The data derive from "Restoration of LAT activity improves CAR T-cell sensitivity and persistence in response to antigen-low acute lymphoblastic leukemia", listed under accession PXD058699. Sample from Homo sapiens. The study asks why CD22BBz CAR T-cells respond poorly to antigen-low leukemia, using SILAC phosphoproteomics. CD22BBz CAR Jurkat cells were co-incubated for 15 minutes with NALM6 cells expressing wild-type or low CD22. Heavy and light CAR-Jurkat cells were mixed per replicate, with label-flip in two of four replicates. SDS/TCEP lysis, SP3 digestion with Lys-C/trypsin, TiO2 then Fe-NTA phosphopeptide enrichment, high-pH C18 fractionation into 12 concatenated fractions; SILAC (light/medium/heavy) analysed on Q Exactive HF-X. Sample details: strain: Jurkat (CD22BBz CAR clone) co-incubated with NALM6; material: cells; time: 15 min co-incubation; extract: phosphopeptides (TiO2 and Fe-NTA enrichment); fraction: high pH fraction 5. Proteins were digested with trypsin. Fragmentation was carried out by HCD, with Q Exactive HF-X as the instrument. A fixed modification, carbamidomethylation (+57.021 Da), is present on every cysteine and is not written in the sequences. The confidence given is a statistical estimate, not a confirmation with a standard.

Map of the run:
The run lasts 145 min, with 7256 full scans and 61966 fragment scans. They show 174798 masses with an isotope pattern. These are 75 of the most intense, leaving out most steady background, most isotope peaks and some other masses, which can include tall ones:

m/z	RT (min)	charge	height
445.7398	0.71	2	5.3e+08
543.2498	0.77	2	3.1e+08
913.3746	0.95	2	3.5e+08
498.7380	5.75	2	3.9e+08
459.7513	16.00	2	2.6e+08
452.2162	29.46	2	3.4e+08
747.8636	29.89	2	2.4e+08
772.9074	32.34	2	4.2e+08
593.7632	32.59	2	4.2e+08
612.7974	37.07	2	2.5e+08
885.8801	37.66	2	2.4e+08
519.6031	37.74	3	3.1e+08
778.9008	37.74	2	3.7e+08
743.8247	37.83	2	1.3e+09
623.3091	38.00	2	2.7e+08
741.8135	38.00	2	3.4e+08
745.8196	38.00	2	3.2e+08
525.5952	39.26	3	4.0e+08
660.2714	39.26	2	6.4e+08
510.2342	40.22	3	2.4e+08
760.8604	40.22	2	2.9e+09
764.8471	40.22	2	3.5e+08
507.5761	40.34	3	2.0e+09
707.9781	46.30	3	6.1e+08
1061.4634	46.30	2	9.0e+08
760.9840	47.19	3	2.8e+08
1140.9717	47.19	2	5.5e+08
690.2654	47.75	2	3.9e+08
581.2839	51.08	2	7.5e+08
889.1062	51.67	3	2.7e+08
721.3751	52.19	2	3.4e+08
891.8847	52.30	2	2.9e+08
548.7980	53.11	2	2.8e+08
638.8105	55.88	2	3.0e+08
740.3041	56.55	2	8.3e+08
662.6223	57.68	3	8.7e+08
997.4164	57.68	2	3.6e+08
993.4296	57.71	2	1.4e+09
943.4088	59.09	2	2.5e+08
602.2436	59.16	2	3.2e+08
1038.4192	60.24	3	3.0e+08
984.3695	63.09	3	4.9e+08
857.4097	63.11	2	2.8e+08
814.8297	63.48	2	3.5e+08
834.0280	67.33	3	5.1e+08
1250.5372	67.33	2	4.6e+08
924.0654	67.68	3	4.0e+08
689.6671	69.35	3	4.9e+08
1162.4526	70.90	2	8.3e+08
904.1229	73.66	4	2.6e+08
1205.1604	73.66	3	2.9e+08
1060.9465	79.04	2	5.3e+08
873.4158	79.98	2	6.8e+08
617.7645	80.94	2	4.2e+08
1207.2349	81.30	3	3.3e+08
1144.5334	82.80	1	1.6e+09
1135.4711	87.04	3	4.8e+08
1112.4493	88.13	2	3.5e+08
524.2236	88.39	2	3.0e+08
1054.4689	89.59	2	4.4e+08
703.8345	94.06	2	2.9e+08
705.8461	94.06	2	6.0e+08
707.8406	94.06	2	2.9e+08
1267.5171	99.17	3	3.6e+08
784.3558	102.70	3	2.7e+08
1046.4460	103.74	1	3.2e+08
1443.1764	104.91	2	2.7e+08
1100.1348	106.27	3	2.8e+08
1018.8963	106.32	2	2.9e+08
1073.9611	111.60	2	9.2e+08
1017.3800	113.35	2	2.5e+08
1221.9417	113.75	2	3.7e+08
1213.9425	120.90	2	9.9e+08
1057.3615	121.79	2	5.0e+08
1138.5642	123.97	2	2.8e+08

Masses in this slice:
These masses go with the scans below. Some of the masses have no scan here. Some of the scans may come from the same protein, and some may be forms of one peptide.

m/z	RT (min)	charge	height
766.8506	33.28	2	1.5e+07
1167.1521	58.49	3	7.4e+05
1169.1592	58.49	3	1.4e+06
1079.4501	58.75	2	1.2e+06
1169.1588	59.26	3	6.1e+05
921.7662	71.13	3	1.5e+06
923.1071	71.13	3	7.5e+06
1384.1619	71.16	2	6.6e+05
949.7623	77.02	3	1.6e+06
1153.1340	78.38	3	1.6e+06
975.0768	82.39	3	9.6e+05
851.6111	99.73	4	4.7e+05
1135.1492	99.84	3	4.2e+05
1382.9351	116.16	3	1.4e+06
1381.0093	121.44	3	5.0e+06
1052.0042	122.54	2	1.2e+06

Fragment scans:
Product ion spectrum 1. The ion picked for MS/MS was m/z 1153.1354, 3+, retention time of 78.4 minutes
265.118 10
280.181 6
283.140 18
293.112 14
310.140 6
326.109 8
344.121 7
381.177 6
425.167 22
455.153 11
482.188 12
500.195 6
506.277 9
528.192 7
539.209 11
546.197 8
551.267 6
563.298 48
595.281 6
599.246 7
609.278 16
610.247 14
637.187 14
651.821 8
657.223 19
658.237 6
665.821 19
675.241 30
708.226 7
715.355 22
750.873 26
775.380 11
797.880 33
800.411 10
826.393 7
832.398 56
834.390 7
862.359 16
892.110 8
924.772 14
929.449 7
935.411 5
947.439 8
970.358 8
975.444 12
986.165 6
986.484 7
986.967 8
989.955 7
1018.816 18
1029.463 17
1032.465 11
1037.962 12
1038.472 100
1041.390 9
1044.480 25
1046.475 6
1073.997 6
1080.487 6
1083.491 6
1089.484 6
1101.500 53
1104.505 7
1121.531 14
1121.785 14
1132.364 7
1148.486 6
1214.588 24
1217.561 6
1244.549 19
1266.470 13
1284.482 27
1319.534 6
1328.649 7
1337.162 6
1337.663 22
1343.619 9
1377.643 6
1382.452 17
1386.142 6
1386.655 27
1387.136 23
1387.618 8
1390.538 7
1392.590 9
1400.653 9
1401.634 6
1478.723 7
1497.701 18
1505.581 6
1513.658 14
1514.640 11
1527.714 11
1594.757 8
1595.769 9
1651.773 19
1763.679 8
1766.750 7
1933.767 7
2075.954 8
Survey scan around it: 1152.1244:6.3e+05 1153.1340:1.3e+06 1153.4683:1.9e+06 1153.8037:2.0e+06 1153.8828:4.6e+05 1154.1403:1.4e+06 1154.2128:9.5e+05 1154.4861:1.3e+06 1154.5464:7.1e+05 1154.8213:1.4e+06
Explained peaks:
mz,ion
280.18,y2
506.28,y4
563.30,y5
775.38,y7
832.40,y8
1044.48,y10
1101.50,y11
1214.59,y12
1343.62,y13
1400.65,y14
1497.70,y15
1594.76,y16
797.88,y16^2+
1651.77,y17
826.39,y17^2+
989.96,y20^2+
2075.95,y21
1038.47,y21^2+
1074.00,y22^2+
344.12,b5
546.20,b7
675.24,b8
1382.45,b15
1083.49,y11-H2O
1029.46,y21-H2O^2+
326.11,b5-H2O
528.19,b7-H2O
657.22,b8-H2O
970.36,b11-H3PO4
1041.39,b12-H3PO4
1284.48,b15-H3PO4
310.14,int. PPD
381.18,int. DAPP
425.17,int. PPDD
482.19,int. PPDDG
539.21,int. PDGPDG
637.19,int. PS[Phospho]EAGD
1595.77,y16 13C
Candidate: GGGGDMAEPS[Phospho]EAGDAPPDDGPPGELGPDGPDGPEEK[Label:2H(4)], 99%

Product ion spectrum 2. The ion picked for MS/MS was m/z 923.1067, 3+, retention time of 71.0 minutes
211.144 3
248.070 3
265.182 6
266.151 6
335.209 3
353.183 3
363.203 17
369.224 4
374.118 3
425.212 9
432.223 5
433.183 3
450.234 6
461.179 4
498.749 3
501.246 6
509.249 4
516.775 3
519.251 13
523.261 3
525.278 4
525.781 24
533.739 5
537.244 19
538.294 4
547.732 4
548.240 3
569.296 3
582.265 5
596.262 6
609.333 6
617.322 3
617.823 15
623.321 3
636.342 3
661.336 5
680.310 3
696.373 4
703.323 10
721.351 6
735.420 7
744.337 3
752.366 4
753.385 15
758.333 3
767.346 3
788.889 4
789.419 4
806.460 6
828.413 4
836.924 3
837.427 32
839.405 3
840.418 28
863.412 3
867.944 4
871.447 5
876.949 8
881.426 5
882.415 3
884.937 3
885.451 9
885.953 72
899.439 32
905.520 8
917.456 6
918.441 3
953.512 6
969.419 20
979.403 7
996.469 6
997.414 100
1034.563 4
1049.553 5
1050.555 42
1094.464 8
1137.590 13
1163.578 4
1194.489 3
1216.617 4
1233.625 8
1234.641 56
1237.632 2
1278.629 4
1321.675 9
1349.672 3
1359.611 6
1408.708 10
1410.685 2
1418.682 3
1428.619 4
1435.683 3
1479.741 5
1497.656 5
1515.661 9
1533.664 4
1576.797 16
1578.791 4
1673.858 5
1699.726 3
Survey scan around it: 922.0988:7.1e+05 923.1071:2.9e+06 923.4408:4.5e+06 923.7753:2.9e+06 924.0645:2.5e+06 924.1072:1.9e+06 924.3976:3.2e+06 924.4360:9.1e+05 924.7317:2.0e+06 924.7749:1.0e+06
Explained peaks:
mz,ion
265.18,y3
425.21,y4
538.29,y5
609.33,y6
696.37,y7
753.39,y8
840.42,y9
953.51,y10
1050.56,y11
525.78,y11^2+
1137.59,y12
569.30,y12^2+
1234.64,y13
617.82,y13^2+
1321.68,y14
661.34,y14^2+
1408.71,y15
1479.74,y16
1576.80,y17
1673.86,y18
837.43,y18^2+
885.95,y19^2+
537.24,b6
997.41,b10
1094.46,b11
547.73,b11^2+
596.26,b12^2+
1359.61,b14
680.31,b14^2+
1533.66,b16
767.35,b16^2+
516.78,y11-H2O^2+
1216.62,y13-H2O
828.41,y18-H2O^2+
876.95,y19-H2O^2+
703.32,b8-H3PO4
899.44,b10-H3PO4
979.40,b10-H2O
498.75,b11-H3PO4^2+
1428.62,b15-H2O
1435.68,b16-H3PO4
1515.66,b16-H2O
758.33,b16-H2O^2+
1699.73,b18-H2O
509.25,a6
969.42,a10
211.14,int. PL
266.15,int. PPA
353.18,int. PPAS
363.20,int. PPPA
450.23,int. PPPAS
461.18,int. PS[Phospho]PV
Candidate: GGPTSHPS[Phospho]PVPPPASSPSPLSGSALCGGK[Label:2H(4)], 98%

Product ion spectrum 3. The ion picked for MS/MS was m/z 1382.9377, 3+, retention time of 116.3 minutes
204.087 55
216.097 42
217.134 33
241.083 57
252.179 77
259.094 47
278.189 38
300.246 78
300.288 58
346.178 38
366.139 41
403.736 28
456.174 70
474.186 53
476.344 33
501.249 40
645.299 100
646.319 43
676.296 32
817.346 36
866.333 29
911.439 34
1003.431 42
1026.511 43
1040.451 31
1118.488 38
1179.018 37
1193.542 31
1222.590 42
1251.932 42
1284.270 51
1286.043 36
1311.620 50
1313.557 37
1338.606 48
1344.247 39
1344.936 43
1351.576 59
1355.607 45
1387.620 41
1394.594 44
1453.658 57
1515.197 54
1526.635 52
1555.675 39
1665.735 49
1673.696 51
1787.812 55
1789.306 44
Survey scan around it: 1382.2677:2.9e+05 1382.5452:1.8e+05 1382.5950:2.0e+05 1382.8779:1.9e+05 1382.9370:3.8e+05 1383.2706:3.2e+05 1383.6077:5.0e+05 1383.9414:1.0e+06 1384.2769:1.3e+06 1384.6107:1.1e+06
Explained peaks:
mz,ion
501.25,y4
645.30,y6
817.35,y8
1003.43,y9
1351.58,y12
676.30,y12^2+
216.10,b2
474.19,b4
456.17,b4-H2O
346.18,int. PFT
Candidate: QSEEPFTTVLENGAGMVSSTSFNGGVS[Phospho]PHNWGDSGPPCK selected as M+2, 15% / QSEEPFT[Phospho]TVLEN[Deamidated]GAGMVSSTSFNGGVSPHNWGDSGPPCK selected as M+1, 10% / QSEEPFTT[Phospho]VLENGAGMVSSTSFNGGVSPHNWGDSGPPCK selected as M+2, 10% / QSEEPFT[Phospho]TVLENGAGMVSSTSFN[Deamidated]GGVSPHNWGDSGPPCK selected as M+1, 10%

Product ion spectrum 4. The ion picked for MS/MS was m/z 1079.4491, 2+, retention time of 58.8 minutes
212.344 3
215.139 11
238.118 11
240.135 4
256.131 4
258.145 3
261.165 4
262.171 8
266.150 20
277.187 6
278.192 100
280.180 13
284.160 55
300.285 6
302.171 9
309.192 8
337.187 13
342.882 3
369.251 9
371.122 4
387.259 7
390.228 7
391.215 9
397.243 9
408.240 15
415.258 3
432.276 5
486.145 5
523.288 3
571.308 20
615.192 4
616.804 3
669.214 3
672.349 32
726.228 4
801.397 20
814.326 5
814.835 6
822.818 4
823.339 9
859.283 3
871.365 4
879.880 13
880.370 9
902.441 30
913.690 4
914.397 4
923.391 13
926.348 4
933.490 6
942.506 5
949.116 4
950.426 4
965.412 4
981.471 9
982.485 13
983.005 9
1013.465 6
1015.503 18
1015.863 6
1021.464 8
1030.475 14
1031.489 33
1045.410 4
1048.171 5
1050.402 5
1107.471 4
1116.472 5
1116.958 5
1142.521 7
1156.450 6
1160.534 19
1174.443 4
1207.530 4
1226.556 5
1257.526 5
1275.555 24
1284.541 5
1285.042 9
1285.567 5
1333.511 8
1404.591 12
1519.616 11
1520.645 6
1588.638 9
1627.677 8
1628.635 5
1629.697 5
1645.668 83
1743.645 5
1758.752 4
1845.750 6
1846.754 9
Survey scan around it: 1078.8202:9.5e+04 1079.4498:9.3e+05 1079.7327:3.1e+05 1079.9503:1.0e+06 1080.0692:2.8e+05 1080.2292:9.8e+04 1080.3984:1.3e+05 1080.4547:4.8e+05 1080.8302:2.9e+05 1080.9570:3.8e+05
Explained peaks:
mz,ion
280.18,y2
408.24,y3
571.31,y4
672.35,y5
801.40,y6
902.44,y7
1031.49,y8
1160.53,y9
1275.56,y10
1404.59,y11
1519.62,y12
1743.65,y14
215.14,b2
302.17,b3
415.26,b4
262.17,y2-H2O
390.23,y3-H2O
391.22,y3-NH3
1013.47,y8-H2O
1142.52,y9-H2O
1257.53,y10-H2O
1588.64,y13-H3PO4
1645.67,y14-H3PO4
823.34,y14-H3PO4^2+
1758.75,y15-H3PO4
879.88,y15-H3PO4^2+
923.39,y16-H3PO4^2+
284.16,b3-H2O
397.24,b4-H2O
387.26,a4
1030.48,precursor-H3PO4^2+
240.14,int. SIG-H2O
258.15,int. SIG
Candidate: LTSIGS[Phospho]DEDEETETYQEK[Label:2H(4)], 99%

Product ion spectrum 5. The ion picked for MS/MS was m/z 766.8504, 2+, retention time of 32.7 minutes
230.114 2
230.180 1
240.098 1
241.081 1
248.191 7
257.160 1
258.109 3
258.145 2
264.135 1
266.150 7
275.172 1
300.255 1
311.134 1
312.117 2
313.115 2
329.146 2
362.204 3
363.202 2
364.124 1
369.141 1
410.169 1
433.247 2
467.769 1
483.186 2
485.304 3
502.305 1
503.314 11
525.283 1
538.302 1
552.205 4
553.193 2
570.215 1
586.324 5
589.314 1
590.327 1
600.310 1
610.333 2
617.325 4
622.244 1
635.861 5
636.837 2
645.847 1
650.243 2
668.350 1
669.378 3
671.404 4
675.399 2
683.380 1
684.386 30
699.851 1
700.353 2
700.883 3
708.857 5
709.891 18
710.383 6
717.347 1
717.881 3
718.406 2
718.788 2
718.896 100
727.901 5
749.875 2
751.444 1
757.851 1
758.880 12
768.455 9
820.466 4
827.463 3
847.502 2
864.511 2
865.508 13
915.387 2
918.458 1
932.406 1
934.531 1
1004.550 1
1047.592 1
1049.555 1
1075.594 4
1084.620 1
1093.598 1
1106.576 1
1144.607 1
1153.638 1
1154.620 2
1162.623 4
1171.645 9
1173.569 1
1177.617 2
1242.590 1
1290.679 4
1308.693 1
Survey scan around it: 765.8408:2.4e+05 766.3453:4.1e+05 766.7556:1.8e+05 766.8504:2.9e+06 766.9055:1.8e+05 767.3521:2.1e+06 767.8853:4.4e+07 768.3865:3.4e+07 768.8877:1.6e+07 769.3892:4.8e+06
Explained peaks:
mz,ion
248.19,y2
503.31,y5
671.40,y7
768.46,y8
865.51,y9
258.11,b2
329.15,b3
230.18,y2-H2O
485.30,y5-H2O
847.50,y9-H2O
934.53,y10-H3PO4
467.77,y10-H3PO4^2+
1049.56,y11-H3PO4
525.28,y11-H3PO4^2+
1106.58,y12-H3PO4
1177.62,y13-H3PO4
589.31,y13-H3PO4^2+
240.10,b2-H2O
241.08,b2-NH3
311.13,b3-H2O
312.12,b3-NH3
369.14,b4-NH3
483.19,b5-H2O
570.22,b6-H3PO4
932.41,b10-H3PO4
230.11,a2
757.85,precursor-H2O^2+
266.15,int. PPA
363.20,int. PPPA
Candidate: QEAGDS[Phospho]PPPAPGTPK[Label:2H(4)], 99%

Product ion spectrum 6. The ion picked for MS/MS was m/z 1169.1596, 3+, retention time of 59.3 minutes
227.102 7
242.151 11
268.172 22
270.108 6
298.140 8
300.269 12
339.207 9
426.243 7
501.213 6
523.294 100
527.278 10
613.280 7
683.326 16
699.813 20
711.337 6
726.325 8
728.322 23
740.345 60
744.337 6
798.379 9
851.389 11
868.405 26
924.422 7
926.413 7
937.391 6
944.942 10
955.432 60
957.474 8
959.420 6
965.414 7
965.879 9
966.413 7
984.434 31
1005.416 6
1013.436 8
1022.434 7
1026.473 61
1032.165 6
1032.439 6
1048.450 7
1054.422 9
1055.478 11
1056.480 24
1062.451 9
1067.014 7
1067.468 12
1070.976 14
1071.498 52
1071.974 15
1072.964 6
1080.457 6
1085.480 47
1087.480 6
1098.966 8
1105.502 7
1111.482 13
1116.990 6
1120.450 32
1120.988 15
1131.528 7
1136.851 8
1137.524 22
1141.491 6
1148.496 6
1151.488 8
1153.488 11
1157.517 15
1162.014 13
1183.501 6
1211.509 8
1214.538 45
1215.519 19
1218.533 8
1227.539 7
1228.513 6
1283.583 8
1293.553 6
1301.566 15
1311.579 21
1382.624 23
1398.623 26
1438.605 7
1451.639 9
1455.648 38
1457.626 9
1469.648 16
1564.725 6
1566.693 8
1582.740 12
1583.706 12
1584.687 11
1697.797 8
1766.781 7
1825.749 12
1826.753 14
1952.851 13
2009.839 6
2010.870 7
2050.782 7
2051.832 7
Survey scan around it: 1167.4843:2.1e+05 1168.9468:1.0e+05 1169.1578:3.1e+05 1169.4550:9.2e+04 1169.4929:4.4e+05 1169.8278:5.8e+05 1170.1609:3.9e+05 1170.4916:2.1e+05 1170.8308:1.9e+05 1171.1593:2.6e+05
Explained peaks:
mz,ion
268.17,y2
339.21,y3
426.24,y4
523.29,y5
683.33,y6
740.35,y7
868.41,y8
955.43,y9
1026.47,y10
1157.52,y11
1214.54,y12
1301.57,y13
1398.62,y14
699.81,y14^2+
1455.65,y15
728.32,y15^2+
1584.69,y16
242.15,b2
711.34,b7
798.38,b8
984.43,b10
1085.48,b11
1311.58,b13
1382.62,b14
1469.65,b15
1582.74,b16
1054.42,b21^2+
1438.61,y15-NH3
1566.69,y16-H2O
1825.75,y19-H3PO4
1013.44,y21-H3PO4^2+
1162.01,y24-H3PO4^2+
851.39,b9-H2O
966.41,b10-H2O
1067.47,b11-H2O
1293.55,b13-H2O
1451.64,b15-H2O
726.33,b15-H2O^2+
1564.73,b16-H2O
1766.78,b18-H3PO4
1952.85,b20-H3PO4
2009.84,b21-H3PO4
1283.58,a13
227.10,int. PE
298.14,int. PEA
613.28,int. PEASLD
1826.75,y19-H3PO4 13C
Candidate: LQGTSSHSADTPEASLDS[Phospho]GEGPSGMASQGCPSASR[Label:13C(6)], 90% / LQGTSSHSADTPEAS[Phospho]LDSGEGPSGMASQGCPSASR[Label:13C(6)], 10%
The doubt is over which residue is modified.

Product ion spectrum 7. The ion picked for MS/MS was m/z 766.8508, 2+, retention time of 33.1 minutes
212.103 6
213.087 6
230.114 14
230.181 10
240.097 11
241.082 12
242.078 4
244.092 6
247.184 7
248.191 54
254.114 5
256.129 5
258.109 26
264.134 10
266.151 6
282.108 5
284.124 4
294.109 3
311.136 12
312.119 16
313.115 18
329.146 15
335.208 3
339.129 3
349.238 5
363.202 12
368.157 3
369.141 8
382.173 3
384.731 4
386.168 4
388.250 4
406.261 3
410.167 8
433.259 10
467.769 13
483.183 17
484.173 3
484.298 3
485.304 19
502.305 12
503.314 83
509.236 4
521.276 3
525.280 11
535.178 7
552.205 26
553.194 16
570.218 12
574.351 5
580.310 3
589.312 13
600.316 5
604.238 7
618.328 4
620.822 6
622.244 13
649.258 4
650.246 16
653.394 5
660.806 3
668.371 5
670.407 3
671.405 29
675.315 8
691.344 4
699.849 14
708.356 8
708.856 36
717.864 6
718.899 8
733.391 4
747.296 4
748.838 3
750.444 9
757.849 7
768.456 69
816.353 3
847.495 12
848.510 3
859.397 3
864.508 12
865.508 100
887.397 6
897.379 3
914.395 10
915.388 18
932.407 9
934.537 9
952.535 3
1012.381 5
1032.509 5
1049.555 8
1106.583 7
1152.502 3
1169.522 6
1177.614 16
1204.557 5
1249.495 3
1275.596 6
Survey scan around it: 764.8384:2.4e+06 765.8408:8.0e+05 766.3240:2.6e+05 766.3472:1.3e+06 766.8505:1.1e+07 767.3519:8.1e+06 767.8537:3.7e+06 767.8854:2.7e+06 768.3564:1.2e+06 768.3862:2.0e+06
The same precursor as scan 5 and at about the same time. The peaks in common include scan 5's b2, b3, y2, y5, y7, y8 and y9.
Explained peaks:
mz,ion
248.19,y2
349.24,y3
406.26,y4
503.31,y5
574.35,y6
671.41,y7
768.46,y8
384.73,y8^2+
865.51,y9
433.26,y9^2+
1032.51,y10
1204.56,y12
1275.60,y13
258.11,b2
329.15,b3
386.17,b4
230.18,y2-H2O
388.25,y4-H2O
485.30,y5-H2O
653.39,y7-H2O
750.44,y8-H2O
847.50,y9-H2O
934.54,y10-H3PO4
467.77,y10-H3PO4^2+
1049.56,y11-H3PO4
525.28,y11-H3PO4^2+
1106.58,y12-H3PO4
1177.61,y13-H3PO4
589.31,y13-H3PO4^2+
240.10,b2-H2O
241.08,b2-NH3
311.14,b3-H2O
312.12,b3-NH3
368.16,b4-H2O
369.14,b4-NH3
483.18,b5-H2O
484.17,b5-NH3
570.22,b6-H3PO4
932.41,b10-H3PO4
1012.38,b10-H2O
230.11,a2
717.86,precursor-H3PO4^2+
757.85,precursor-H2O^2+
244.09,int. AGD
256.13,int. PGT
266.15,int. PPA
363.20,int. PPPA
521.28,int. PPAPGT
Candidate: QEAGDS[Phospho]PPPAPGTPK[Label:2H(4)], 99%

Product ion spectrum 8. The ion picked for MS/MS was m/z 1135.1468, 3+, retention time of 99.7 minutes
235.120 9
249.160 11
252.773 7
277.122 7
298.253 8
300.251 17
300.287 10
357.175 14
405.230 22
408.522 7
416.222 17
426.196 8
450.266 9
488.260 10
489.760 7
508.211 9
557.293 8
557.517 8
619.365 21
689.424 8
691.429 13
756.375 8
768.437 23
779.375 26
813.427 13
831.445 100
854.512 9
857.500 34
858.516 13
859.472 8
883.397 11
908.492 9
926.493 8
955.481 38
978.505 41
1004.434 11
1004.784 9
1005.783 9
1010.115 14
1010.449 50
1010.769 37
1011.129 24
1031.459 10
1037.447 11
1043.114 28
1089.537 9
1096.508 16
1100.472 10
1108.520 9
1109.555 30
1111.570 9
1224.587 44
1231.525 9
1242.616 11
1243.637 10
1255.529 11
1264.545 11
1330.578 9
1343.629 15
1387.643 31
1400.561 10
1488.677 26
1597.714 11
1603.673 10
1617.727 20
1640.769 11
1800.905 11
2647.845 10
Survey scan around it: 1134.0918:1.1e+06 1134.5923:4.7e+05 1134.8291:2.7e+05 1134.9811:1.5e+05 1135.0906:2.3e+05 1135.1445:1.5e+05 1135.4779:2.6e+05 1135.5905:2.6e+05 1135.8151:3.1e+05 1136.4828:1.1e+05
Explained peaks:
mz,ion
405.23,y3
619.37,y5
831.45,y7
416.22,y7^2+
978.51,y8
489.76,y8^2+
1109.56,y9
1224.59,y10
1387.64,y11
1488.68,y12
1617.73,y13
1010.45,y16^2+
508.21,b5
779.38,b8
813.43,y7-H2O
235.12,int. PH
Candidate: ASDPHLGTPS[Phospho]PEDCELETYDMFPDTIHSR[Label:13C(6)], 85%

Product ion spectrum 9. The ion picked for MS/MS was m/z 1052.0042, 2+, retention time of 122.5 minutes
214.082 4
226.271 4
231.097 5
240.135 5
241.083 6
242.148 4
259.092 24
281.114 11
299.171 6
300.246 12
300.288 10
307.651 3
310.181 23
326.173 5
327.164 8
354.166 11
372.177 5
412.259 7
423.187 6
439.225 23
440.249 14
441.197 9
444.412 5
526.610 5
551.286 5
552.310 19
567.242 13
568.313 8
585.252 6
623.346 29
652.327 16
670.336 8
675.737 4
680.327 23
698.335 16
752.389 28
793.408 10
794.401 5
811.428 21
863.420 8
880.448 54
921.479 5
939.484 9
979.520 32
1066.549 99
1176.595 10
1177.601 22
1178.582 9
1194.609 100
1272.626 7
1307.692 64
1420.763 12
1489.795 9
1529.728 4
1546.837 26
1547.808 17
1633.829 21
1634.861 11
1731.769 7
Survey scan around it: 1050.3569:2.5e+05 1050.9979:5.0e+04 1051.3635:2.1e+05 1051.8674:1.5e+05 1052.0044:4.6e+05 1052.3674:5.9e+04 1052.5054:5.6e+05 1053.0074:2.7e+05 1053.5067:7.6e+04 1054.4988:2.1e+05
Explained peaks:
mz,ion
310.18,y2
439.23,y3
552.31,y4
623.35,y5
752.39,y6
880.45,y7
979.52,y8
1066.55,y9
1194.61,y10
1307.69,y11
1420.76,y12
259.09,b2
372.18,b3
863.42,y7-NH3
1176.60,y10-H2O
1489.80,y13-H3PO4
241.08,b2-H2O
354.17,b3-H2O
441.20,b4-H2O
585.25,b6-H3PO4
698.34,b7-H3PO4
811.43,b8-H3PO4
939.48,b9-H3PO4
231.10,a2
242.15,int. LQ
Candidate: EELSGS[Phospho]LLQSVQEALEER[Label:13C(6)], 90% / EELS[Phospho]GSLLQSVQEALEER[Label:13C(6)], 5%
The doubt is over which residue is modified.

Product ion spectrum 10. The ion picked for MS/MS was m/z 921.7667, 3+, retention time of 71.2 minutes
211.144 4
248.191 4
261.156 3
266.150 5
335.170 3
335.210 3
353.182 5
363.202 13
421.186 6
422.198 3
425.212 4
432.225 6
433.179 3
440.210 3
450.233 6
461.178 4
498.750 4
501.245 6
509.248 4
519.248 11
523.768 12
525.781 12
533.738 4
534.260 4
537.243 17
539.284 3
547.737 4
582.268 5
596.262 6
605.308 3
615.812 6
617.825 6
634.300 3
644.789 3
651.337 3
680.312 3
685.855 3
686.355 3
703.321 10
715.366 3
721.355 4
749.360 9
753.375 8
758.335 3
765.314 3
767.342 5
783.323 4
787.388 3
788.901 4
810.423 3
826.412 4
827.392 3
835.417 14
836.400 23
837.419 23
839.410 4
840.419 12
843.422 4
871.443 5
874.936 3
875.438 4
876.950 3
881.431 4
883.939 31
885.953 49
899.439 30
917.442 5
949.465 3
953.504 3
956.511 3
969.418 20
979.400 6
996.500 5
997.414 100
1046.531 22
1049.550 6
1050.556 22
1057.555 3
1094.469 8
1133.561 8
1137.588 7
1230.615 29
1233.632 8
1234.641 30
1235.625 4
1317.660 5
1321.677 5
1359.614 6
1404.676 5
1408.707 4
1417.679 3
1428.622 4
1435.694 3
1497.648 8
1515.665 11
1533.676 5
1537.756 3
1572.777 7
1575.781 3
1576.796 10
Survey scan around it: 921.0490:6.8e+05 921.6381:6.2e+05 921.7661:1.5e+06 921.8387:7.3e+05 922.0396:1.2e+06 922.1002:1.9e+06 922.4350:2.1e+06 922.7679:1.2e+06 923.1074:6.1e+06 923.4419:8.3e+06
Against scan 2, the neutral mass is about 4.02 Da lighter. The peaks in common include scan 2's b10, b11, b11^2+, b12^2+, b14, b14^2+, b16 and b16^2+. Moved by the same mass: scan 2's y3 to 261.16, y4 to 421.19, y6 to 605.31, y8 to 749.36, y9 to 836.40.
Explained peaks:
mz,ion
261.16,y3
421.19,y4
605.31,y6
749.36,y8
836.40,y9
949.47,y10
1046.53,y11
523.77,y11^2+
1133.56,y12
1230.62,y13
615.81,y13^2+
1317.66,y14
1404.68,y15
1572.78,y17
835.42,y18^2+
883.94,y19^2+
537.24,b6
634.30,b7
997.41,b10
1094.47,b11
547.74,b11^2+
596.26,b12^2+
644.79,b13^2+
1359.61,b14
680.31,b14^2+
1533.68,b16
767.34,b16^2+
826.41,y18-H2O^2+
874.94,y19-H2O^2+
875.44,y19-NH3^2+
703.32,b8-H3PO4
899.44,b10-H3PO4
979.40,b10-H2O
996.50,b11-H3PO4
498.75,b11-H3PO4^2+
1428.62,b15-H2O
1435.69,b16-H3PO4
1515.67,b16-H2O
758.34,b16-H2O^2+
509.25,a6
969.42,a10
211.14,int. PL
266.15,int. PPA
353.18,int. PPAS
363.20,int. PPPA
450.23,int. PPPAS
461.18,int. PS[Phospho]PV
539.28,int. PSPLSG
Candidate: GGPTSHPS[Phospho]PVPPPASSPSPLSGSALCGGK, 99%

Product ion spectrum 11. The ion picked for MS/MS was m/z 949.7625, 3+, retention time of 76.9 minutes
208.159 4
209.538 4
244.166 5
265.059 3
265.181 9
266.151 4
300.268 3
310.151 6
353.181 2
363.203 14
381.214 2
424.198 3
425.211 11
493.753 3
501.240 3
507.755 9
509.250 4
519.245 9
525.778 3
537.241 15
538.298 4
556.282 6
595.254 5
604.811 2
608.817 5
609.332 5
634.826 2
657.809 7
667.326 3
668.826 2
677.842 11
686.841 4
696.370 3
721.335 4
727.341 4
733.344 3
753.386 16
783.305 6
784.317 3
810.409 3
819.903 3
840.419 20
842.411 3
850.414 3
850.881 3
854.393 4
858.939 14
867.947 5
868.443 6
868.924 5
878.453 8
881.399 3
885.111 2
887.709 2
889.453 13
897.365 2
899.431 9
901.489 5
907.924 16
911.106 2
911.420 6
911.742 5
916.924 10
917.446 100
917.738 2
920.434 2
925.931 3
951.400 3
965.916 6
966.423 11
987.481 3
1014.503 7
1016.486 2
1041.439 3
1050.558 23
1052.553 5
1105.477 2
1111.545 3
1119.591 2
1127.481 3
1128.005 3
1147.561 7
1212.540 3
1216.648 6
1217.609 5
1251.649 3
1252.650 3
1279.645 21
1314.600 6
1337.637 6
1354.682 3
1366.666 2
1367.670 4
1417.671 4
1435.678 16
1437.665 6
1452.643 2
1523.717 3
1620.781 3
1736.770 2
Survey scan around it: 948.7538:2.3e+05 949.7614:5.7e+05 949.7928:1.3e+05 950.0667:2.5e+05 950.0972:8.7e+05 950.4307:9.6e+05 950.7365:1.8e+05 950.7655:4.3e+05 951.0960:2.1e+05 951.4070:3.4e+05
Compared with scan 2, the neutral mass is about 79.97 Da heavier. Recurring here: scan 2's y4, y5, y6, y7, y8, y9, y11 and y11^2+. Shifted by that mass, divided by the ion's charge: that scan's y13 to 1314.60, y13^2+ to 657.81.
Explained peaks:
mz,ion
208.16,y2
265.18,y3
425.21,y4
538.30,y5
609.33,y6
696.37,y7
753.39,y8
840.42,y9
1050.56,y11
525.78,y11^2+
1314.60,y13
657.81,y13^2+
965.92,y19^2+
911.74,y27^3+
537.24,b6
721.34,b8
917.45,b10
1014.50,b11
507.76,b11^2+
1111.55,b12
556.28,b12^2+
604.81,b13^2+
1279.65,b14
1366.67,b15
1119.59,y12-H3PO4
1216.65,y13-H3PO4
608.82,y13-H3PO4^2+
916.92,y19-H3PO4^2+
899.43,b10-H2O
1435.68,b16-H3PO4
509.25,a6
889.45,a10
1251.65,a14
265.06,int. S[Phospho]P
266.15,int. PPA
353.18,int. PPAS
363.20,int. PPPA
381.21,int. PSPV
966.42,y19^2+ 13C
1252.65,a14 13C
1367.67,b15 13C
Candidate: GGPTSHPSPVPPPASS[Phospho]PS[Phospho]PLSGSALCGGK[Label:2H(4)], 95%

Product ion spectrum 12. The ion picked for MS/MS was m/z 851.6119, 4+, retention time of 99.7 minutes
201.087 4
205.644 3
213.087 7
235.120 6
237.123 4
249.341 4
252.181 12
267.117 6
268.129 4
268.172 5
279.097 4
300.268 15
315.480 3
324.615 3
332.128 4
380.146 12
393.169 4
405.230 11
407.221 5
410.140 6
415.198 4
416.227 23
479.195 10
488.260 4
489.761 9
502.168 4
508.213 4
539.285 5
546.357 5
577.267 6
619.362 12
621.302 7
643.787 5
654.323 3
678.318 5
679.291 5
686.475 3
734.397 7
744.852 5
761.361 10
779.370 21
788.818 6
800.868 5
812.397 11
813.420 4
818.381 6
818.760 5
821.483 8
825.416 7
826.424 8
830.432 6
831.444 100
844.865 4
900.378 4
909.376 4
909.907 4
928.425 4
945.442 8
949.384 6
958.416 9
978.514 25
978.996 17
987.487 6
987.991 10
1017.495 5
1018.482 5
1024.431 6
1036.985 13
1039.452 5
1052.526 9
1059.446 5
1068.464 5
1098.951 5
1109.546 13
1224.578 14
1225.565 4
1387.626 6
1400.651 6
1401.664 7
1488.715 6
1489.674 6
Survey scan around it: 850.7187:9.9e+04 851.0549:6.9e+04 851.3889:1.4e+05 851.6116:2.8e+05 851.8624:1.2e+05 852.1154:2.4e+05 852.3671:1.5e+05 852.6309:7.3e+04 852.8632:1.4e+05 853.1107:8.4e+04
The same neutral mass as scan 8, in a different charge state and at about the same time. Shared peaks include that scan's y5, y7, y7^2+, y8, y8^2+, y9, y10 and y11.
Explained peaks:
mz,ion
268.17,y2
405.23,y3
619.36,y5
734.40,y6
831.44,y7
416.23,y7^2+
978.51,y8
489.76,y8^2+
1109.55,y9
1224.58,y10
1387.63,y11
1488.72,y12
744.85,y12^2+
909.38,y22^3+
508.21,b5
621.30,b6
678.32,b7
779.37,b8
813.42,y7-H2O
407.22,y7-H2O^2+
800.87,y13-NH3^2+
1059.45,y17-NH3^2+
761.36,b8-H2O
945.44,b10-H3PO4
643.79,b13-H3PO4^2+
844.87,b16-H3PO4^2+
949.38,b17-H2O^2+
1098.95,b20-H3PO4^2+
213.09,int. DP
235.12,int. PH
279.10,int. YD
380.15,int. TYD
410.14,int. YDM
Candidate: ASDPHLGTPS[Phospho]PEDCELETYDMFPDTIHSR[Label:13C(6)], 98%

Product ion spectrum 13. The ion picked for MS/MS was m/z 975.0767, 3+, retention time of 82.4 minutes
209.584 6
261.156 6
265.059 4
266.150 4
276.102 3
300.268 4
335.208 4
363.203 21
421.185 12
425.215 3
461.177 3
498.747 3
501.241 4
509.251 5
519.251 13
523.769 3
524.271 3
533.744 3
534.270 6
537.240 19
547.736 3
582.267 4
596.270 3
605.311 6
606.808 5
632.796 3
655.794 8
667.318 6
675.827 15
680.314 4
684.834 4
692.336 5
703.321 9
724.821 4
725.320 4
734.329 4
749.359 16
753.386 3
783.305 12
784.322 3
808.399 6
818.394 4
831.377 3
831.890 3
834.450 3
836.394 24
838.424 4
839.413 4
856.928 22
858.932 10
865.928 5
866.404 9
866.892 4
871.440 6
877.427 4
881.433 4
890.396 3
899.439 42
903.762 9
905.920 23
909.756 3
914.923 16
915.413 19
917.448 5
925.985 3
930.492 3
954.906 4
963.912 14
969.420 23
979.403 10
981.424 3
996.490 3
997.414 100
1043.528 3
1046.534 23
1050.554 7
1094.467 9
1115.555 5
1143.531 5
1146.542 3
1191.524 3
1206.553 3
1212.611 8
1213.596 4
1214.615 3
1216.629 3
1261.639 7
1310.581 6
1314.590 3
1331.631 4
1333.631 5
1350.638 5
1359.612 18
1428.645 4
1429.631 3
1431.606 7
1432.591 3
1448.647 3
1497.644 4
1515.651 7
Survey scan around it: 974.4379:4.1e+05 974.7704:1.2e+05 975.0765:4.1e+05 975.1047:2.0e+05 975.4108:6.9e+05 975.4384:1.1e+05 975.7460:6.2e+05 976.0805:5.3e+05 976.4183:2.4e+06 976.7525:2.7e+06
Relative to scan 10, the neutral mass is about 159.93 Da heavier. Recurring here: scan 10's b14^2+, y3, y4, y6, y8, y9, y11 and y11^2+. Moved by the same mass, divided by the ion's charge: scan 10's y19^2+ to 963.91.
Explained peaks:
mz,ion
261.16,y3
421.19,y4
534.27,y5
605.31,y6
692.34,y7
749.36,y8
836.39,y9
1046.53,y11
523.77,y11^2+
1310.58,y13
655.79,y13^2+
963.91,y19^2+
537.24,b6
997.41,b10
1094.47,b11
547.74,b11^2+
1191.52,b12
596.27,b12^2+
1359.61,b14
680.31,b14^2+
818.39,y9-H2O
1115.56,y12-H3PO4
1212.61,y13-H3PO4
606.81,y13-H3PO4^2+
866.40,y18-H3PO4^2+
914.92,y19-H3PO4^2+
954.91,y19-H2O^2+
703.32,b8-H3PO4
899.44,b10-H3PO4
979.40,b10-H2O
996.49,b11-H3PO4
498.75,b11-H3PO4^2+
1261.64,b14-H3PO4
1428.65,b15-H2O
1515.65,b16-H3PO4
969.42,a10
265.06,int. PS[Phospho]
266.15,int. PPA
363.20,int. PPPA
461.18,int. PS[Phospho]PV
524.27,y11^2+ 13C
Candidate: GGPTSHPS[Phospho]PVPPPASS[Phospho]PS[Phospho]PLSGSALCGGK, 80% / GGPTSHPS[Phospho]PVPPPAS[Phospho]SPS[Phospho]PLSGSALCGGK, 15%
The doubt is over which residue is modified.

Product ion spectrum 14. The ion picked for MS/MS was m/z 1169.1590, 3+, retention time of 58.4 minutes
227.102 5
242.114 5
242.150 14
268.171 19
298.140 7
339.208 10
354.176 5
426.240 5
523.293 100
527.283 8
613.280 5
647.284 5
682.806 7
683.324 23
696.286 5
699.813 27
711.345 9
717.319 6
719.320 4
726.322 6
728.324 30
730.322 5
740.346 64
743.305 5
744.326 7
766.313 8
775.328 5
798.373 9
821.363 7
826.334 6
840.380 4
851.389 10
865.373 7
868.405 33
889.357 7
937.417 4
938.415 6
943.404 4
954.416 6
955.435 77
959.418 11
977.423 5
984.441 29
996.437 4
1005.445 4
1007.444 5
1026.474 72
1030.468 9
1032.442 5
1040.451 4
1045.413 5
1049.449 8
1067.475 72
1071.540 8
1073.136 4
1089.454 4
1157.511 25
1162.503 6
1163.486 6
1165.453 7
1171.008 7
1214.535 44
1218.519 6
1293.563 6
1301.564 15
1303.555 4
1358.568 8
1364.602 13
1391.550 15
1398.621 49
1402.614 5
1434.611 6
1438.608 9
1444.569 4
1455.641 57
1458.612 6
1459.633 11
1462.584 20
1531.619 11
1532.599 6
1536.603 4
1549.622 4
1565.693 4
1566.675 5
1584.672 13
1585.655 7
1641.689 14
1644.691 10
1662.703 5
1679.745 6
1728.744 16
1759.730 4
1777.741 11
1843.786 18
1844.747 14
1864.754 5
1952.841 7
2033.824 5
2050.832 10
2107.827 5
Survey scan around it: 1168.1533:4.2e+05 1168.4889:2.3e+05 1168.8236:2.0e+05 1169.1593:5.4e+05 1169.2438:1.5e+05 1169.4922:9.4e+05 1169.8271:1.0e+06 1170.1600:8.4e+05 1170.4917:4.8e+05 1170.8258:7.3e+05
Same precursor as scan 6. A modification may sit on another residue here, which would move the fragments between the two sites. The peaks in common include scan 6's y11, y12, y13, y14, y14^2+, y15, y15^2+ and y16.
Explained peaks:
mz,ion
268.17,y2
339.21,y3
426.24,y4
523.29,y5
683.32,y6
740.35,y7
868.41,y8
955.44,y9
1026.47,y10
1157.51,y11
1214.54,y12
1301.56,y13
1398.62,y14
699.81,y14^2+
1455.64,y15
728.32,y15^2+
1584.67,y16
1641.69,y17
821.36,y17^2+
1728.74,y18
1171.01,y24^2+
242.15,b2
711.35,b7
798.37,b8
984.44,b10
1165.45,b11
1391.55,b13
1462.58,b14
1549.62,b15
1662.70,b16
1777.74,b17
1864.75,b18
2050.83,b20
2107.83,b21
937.42,y9-H2O
938.42,y9-NH3
1438.61,y15-NH3
719.32,y15-H2O^2+
1566.68,y16-H2O
1049.45,y22-NH3^2+
1162.50,y24-NH3^2+
1067.48,b11-H3PO4
1293.56,b13-H3PO4
647.28,b13-H3PO4^2+
1364.60,b14-H3PO4
1444.57,b14-H2O
682.81,b14-H3PO4^2+
1531.62,b15-H2O
1532.60,b15-NH3
726.32,b15-H3PO4^2+
766.31,b15-H2O^2+
1644.69,b16-H2O
1679.75,b17-H3PO4
1759.73,b17-H2O
840.38,b17-H3PO4^2+
1952.84,b20-H3PO4
1005.45,b21-H3PO4^2+
1045.41,b21-H2O^2+
1163.49,precursor-NH3^3+
227.10,int. PE
242.11,int. GPS
298.14,int. PEA
613.28,int. PEASLD
Candidate: LQGTSSHSADT[Phospho]PEASLDSGEGPSGMASQGCPSASR[Label:13C(6)], 98%

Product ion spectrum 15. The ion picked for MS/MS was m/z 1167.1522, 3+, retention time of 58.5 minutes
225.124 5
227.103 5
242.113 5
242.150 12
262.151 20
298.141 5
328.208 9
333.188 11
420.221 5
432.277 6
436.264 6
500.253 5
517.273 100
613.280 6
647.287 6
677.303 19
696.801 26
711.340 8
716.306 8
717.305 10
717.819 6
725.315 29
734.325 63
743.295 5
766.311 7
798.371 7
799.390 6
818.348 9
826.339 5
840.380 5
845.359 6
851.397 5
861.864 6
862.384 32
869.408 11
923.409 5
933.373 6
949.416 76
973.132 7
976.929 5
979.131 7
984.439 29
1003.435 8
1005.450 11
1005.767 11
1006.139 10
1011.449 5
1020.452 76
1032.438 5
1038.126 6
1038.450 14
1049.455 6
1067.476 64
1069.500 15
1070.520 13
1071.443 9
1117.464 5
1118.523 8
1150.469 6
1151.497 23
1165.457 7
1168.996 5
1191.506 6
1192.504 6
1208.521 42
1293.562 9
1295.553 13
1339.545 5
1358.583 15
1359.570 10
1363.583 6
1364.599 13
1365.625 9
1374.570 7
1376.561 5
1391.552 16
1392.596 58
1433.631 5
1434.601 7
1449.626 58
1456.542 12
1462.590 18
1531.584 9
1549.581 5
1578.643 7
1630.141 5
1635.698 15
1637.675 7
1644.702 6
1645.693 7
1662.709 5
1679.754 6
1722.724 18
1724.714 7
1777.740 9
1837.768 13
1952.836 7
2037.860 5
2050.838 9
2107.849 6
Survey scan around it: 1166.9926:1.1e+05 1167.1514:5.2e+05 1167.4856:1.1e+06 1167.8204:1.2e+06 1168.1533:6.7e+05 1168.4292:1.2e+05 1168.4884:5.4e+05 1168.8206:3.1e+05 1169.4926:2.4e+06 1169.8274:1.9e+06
Against scan 14, this peptide measures about 6.02 Da lighter. Recurring here: scan 14's b10, b11, b13, b14, b16, b17, b20 and b21. Shifted by that mass: scan 14's y2 to 262.15, y3 to 333.19, y4 to 420.22, y5 to 517.27, y6 to 677.30.
Explained peaks:
mz,ion
262.15,y2
333.19,y3
420.22,y4
517.27,y5
677.30,y6
734.33,y7
862.38,y8
949.42,y9
1020.45,y10
1151.50,y11
1208.52,y12
1295.55,y13
1392.60,y14
696.80,y14^2+
1449.63,y15
725.32,y15^2+
1635.70,y17
818.35,y17^2+
1722.72,y18
861.86,y18^2+
1837.77,y19
2037.86,y21
242.15,b2
711.34,b7
798.37,b8
869.41,b9
984.44,b10
1165.46,b11
1391.55,b13
1462.59,b14
1662.71,b16
1777.74,b17
2050.84,b20
2107.85,b21
500.25,y5-NH3
716.31,y7-H2O
717.31,y7-NH3
845.36,y8-NH3
1003.44,y10-NH3
225.12,b2-NH3
851.40,b9-H2O
1067.48,b11-H3PO4
1293.56,b13-H3PO4
647.29,b13-H3PO4^2+
1364.60,b14-H3PO4
766.31,b15-H2O^2+
1644.70,b16-H2O
1645.69,b16-NH3
1679.75,b17-H3PO4
840.38,b17-H3PO4^2+
1952.84,b20-H3PO4
976.93,b20-H3PO4^2+
1005.45,b21-H3PO4^2+
1434.60,a14
227.10,int. PE
242.11,int. GPS
298.14,int. PEA
613.28,int. PEASLD
Candidate: LQGTSSHSADT[Phospho]PEASLDSGEGPSGMASQGCPSASR, 99%

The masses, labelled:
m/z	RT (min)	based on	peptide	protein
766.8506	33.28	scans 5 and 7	QEAGDS[Phospho]PPPAPGTPK[Label:2H(4)]	TAF6
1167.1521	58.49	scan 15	LQGTSSHSADT[Phospho]PEASLDSGEGPSGMASQGCPSASR	DAXX
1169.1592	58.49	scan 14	LQGTSSHSADT[Phospho]PEASLDSGEGPSGMASQGCPSASR[Label:13C(6)]	DAXX
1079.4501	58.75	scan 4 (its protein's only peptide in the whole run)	LTSIGS[Phospho]DEDEETETYQEK[Label:2H(4)]	SLC12A6 (rests on one peptide)
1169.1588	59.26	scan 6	LQGTSSHSADTPEASLDS[Phospho]GEGPSGMASQGCPSASR[Label:13C(6)] (site uncertain)	DAXX
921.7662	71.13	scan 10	GGPTSHPS[Phospho]PVPPPASSPSPLSGSALCGGK	TAF6
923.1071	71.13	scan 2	GGPTSHPS[Phospho]PVPPPASSPSPLSGSALCGGK[Label:2H(4)]	TAF6
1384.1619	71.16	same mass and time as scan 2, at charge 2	GGPTSHPS[Phospho]PVPPPASSPSPLSGSALCGGK[Label:2H(4)]	TAF6
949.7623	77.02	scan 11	GGPTSHPSPVPPPASS[Phospho]PS[Phospho]PLSGSALCGGK[Label:2H(4)]	TAF6
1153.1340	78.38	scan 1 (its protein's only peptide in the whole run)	GGGGDMAEPS[Phospho]EAGDAPPDDGPPGELGPDGPDGPEEK[Label:2H(4)]	SNRNP70 (rests on one peptide)
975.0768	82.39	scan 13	GGPTSHPS[Phospho]PVPPPASS[Phospho]PS[Phospho]PLSGSALCGGK (site uncertain)	TAF6
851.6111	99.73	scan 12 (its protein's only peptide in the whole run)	ASDPHLGTPS[Phospho]PEDCELETYDMFPDTIHSR[Label:13C(6)]	MAP4K2 (rests on one peptide)
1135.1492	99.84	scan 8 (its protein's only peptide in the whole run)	ASDPHLGTPS[Phospho]PEDCELETYDMFPDTIHSR[Label:13C(6)]	MAP4K2 (rests on one peptide)
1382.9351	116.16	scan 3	QSEEPFTTVLENGAGMVSSTSFNGGVS[Phospho]PHNWGDSGPPCK selected as M+2 (only a guess)	DAXX, if the peptide is right
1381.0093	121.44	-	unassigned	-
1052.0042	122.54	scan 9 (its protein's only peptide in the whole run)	EELSGS[Phospho]LLQSVQEALEER[Label:13C(6)] (site uncertain)	MAP4K2 (rests on one peptide)

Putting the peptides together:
- Scans 2, 5, 7, 10, 11 and 13: 2 peptides of Transcription initiation factor TFIID subunit 6 (TAF6, P49848). These scans cover residues 619-662 of its 677 residues.
- Scans 8, 9 and 12: 2 peptides of Mitogen-activated protein kinase kinase kinase kinase 2 (MAP4K2, Q12851). These scans cover residues 289-317 and 362-379 of its 820 residues.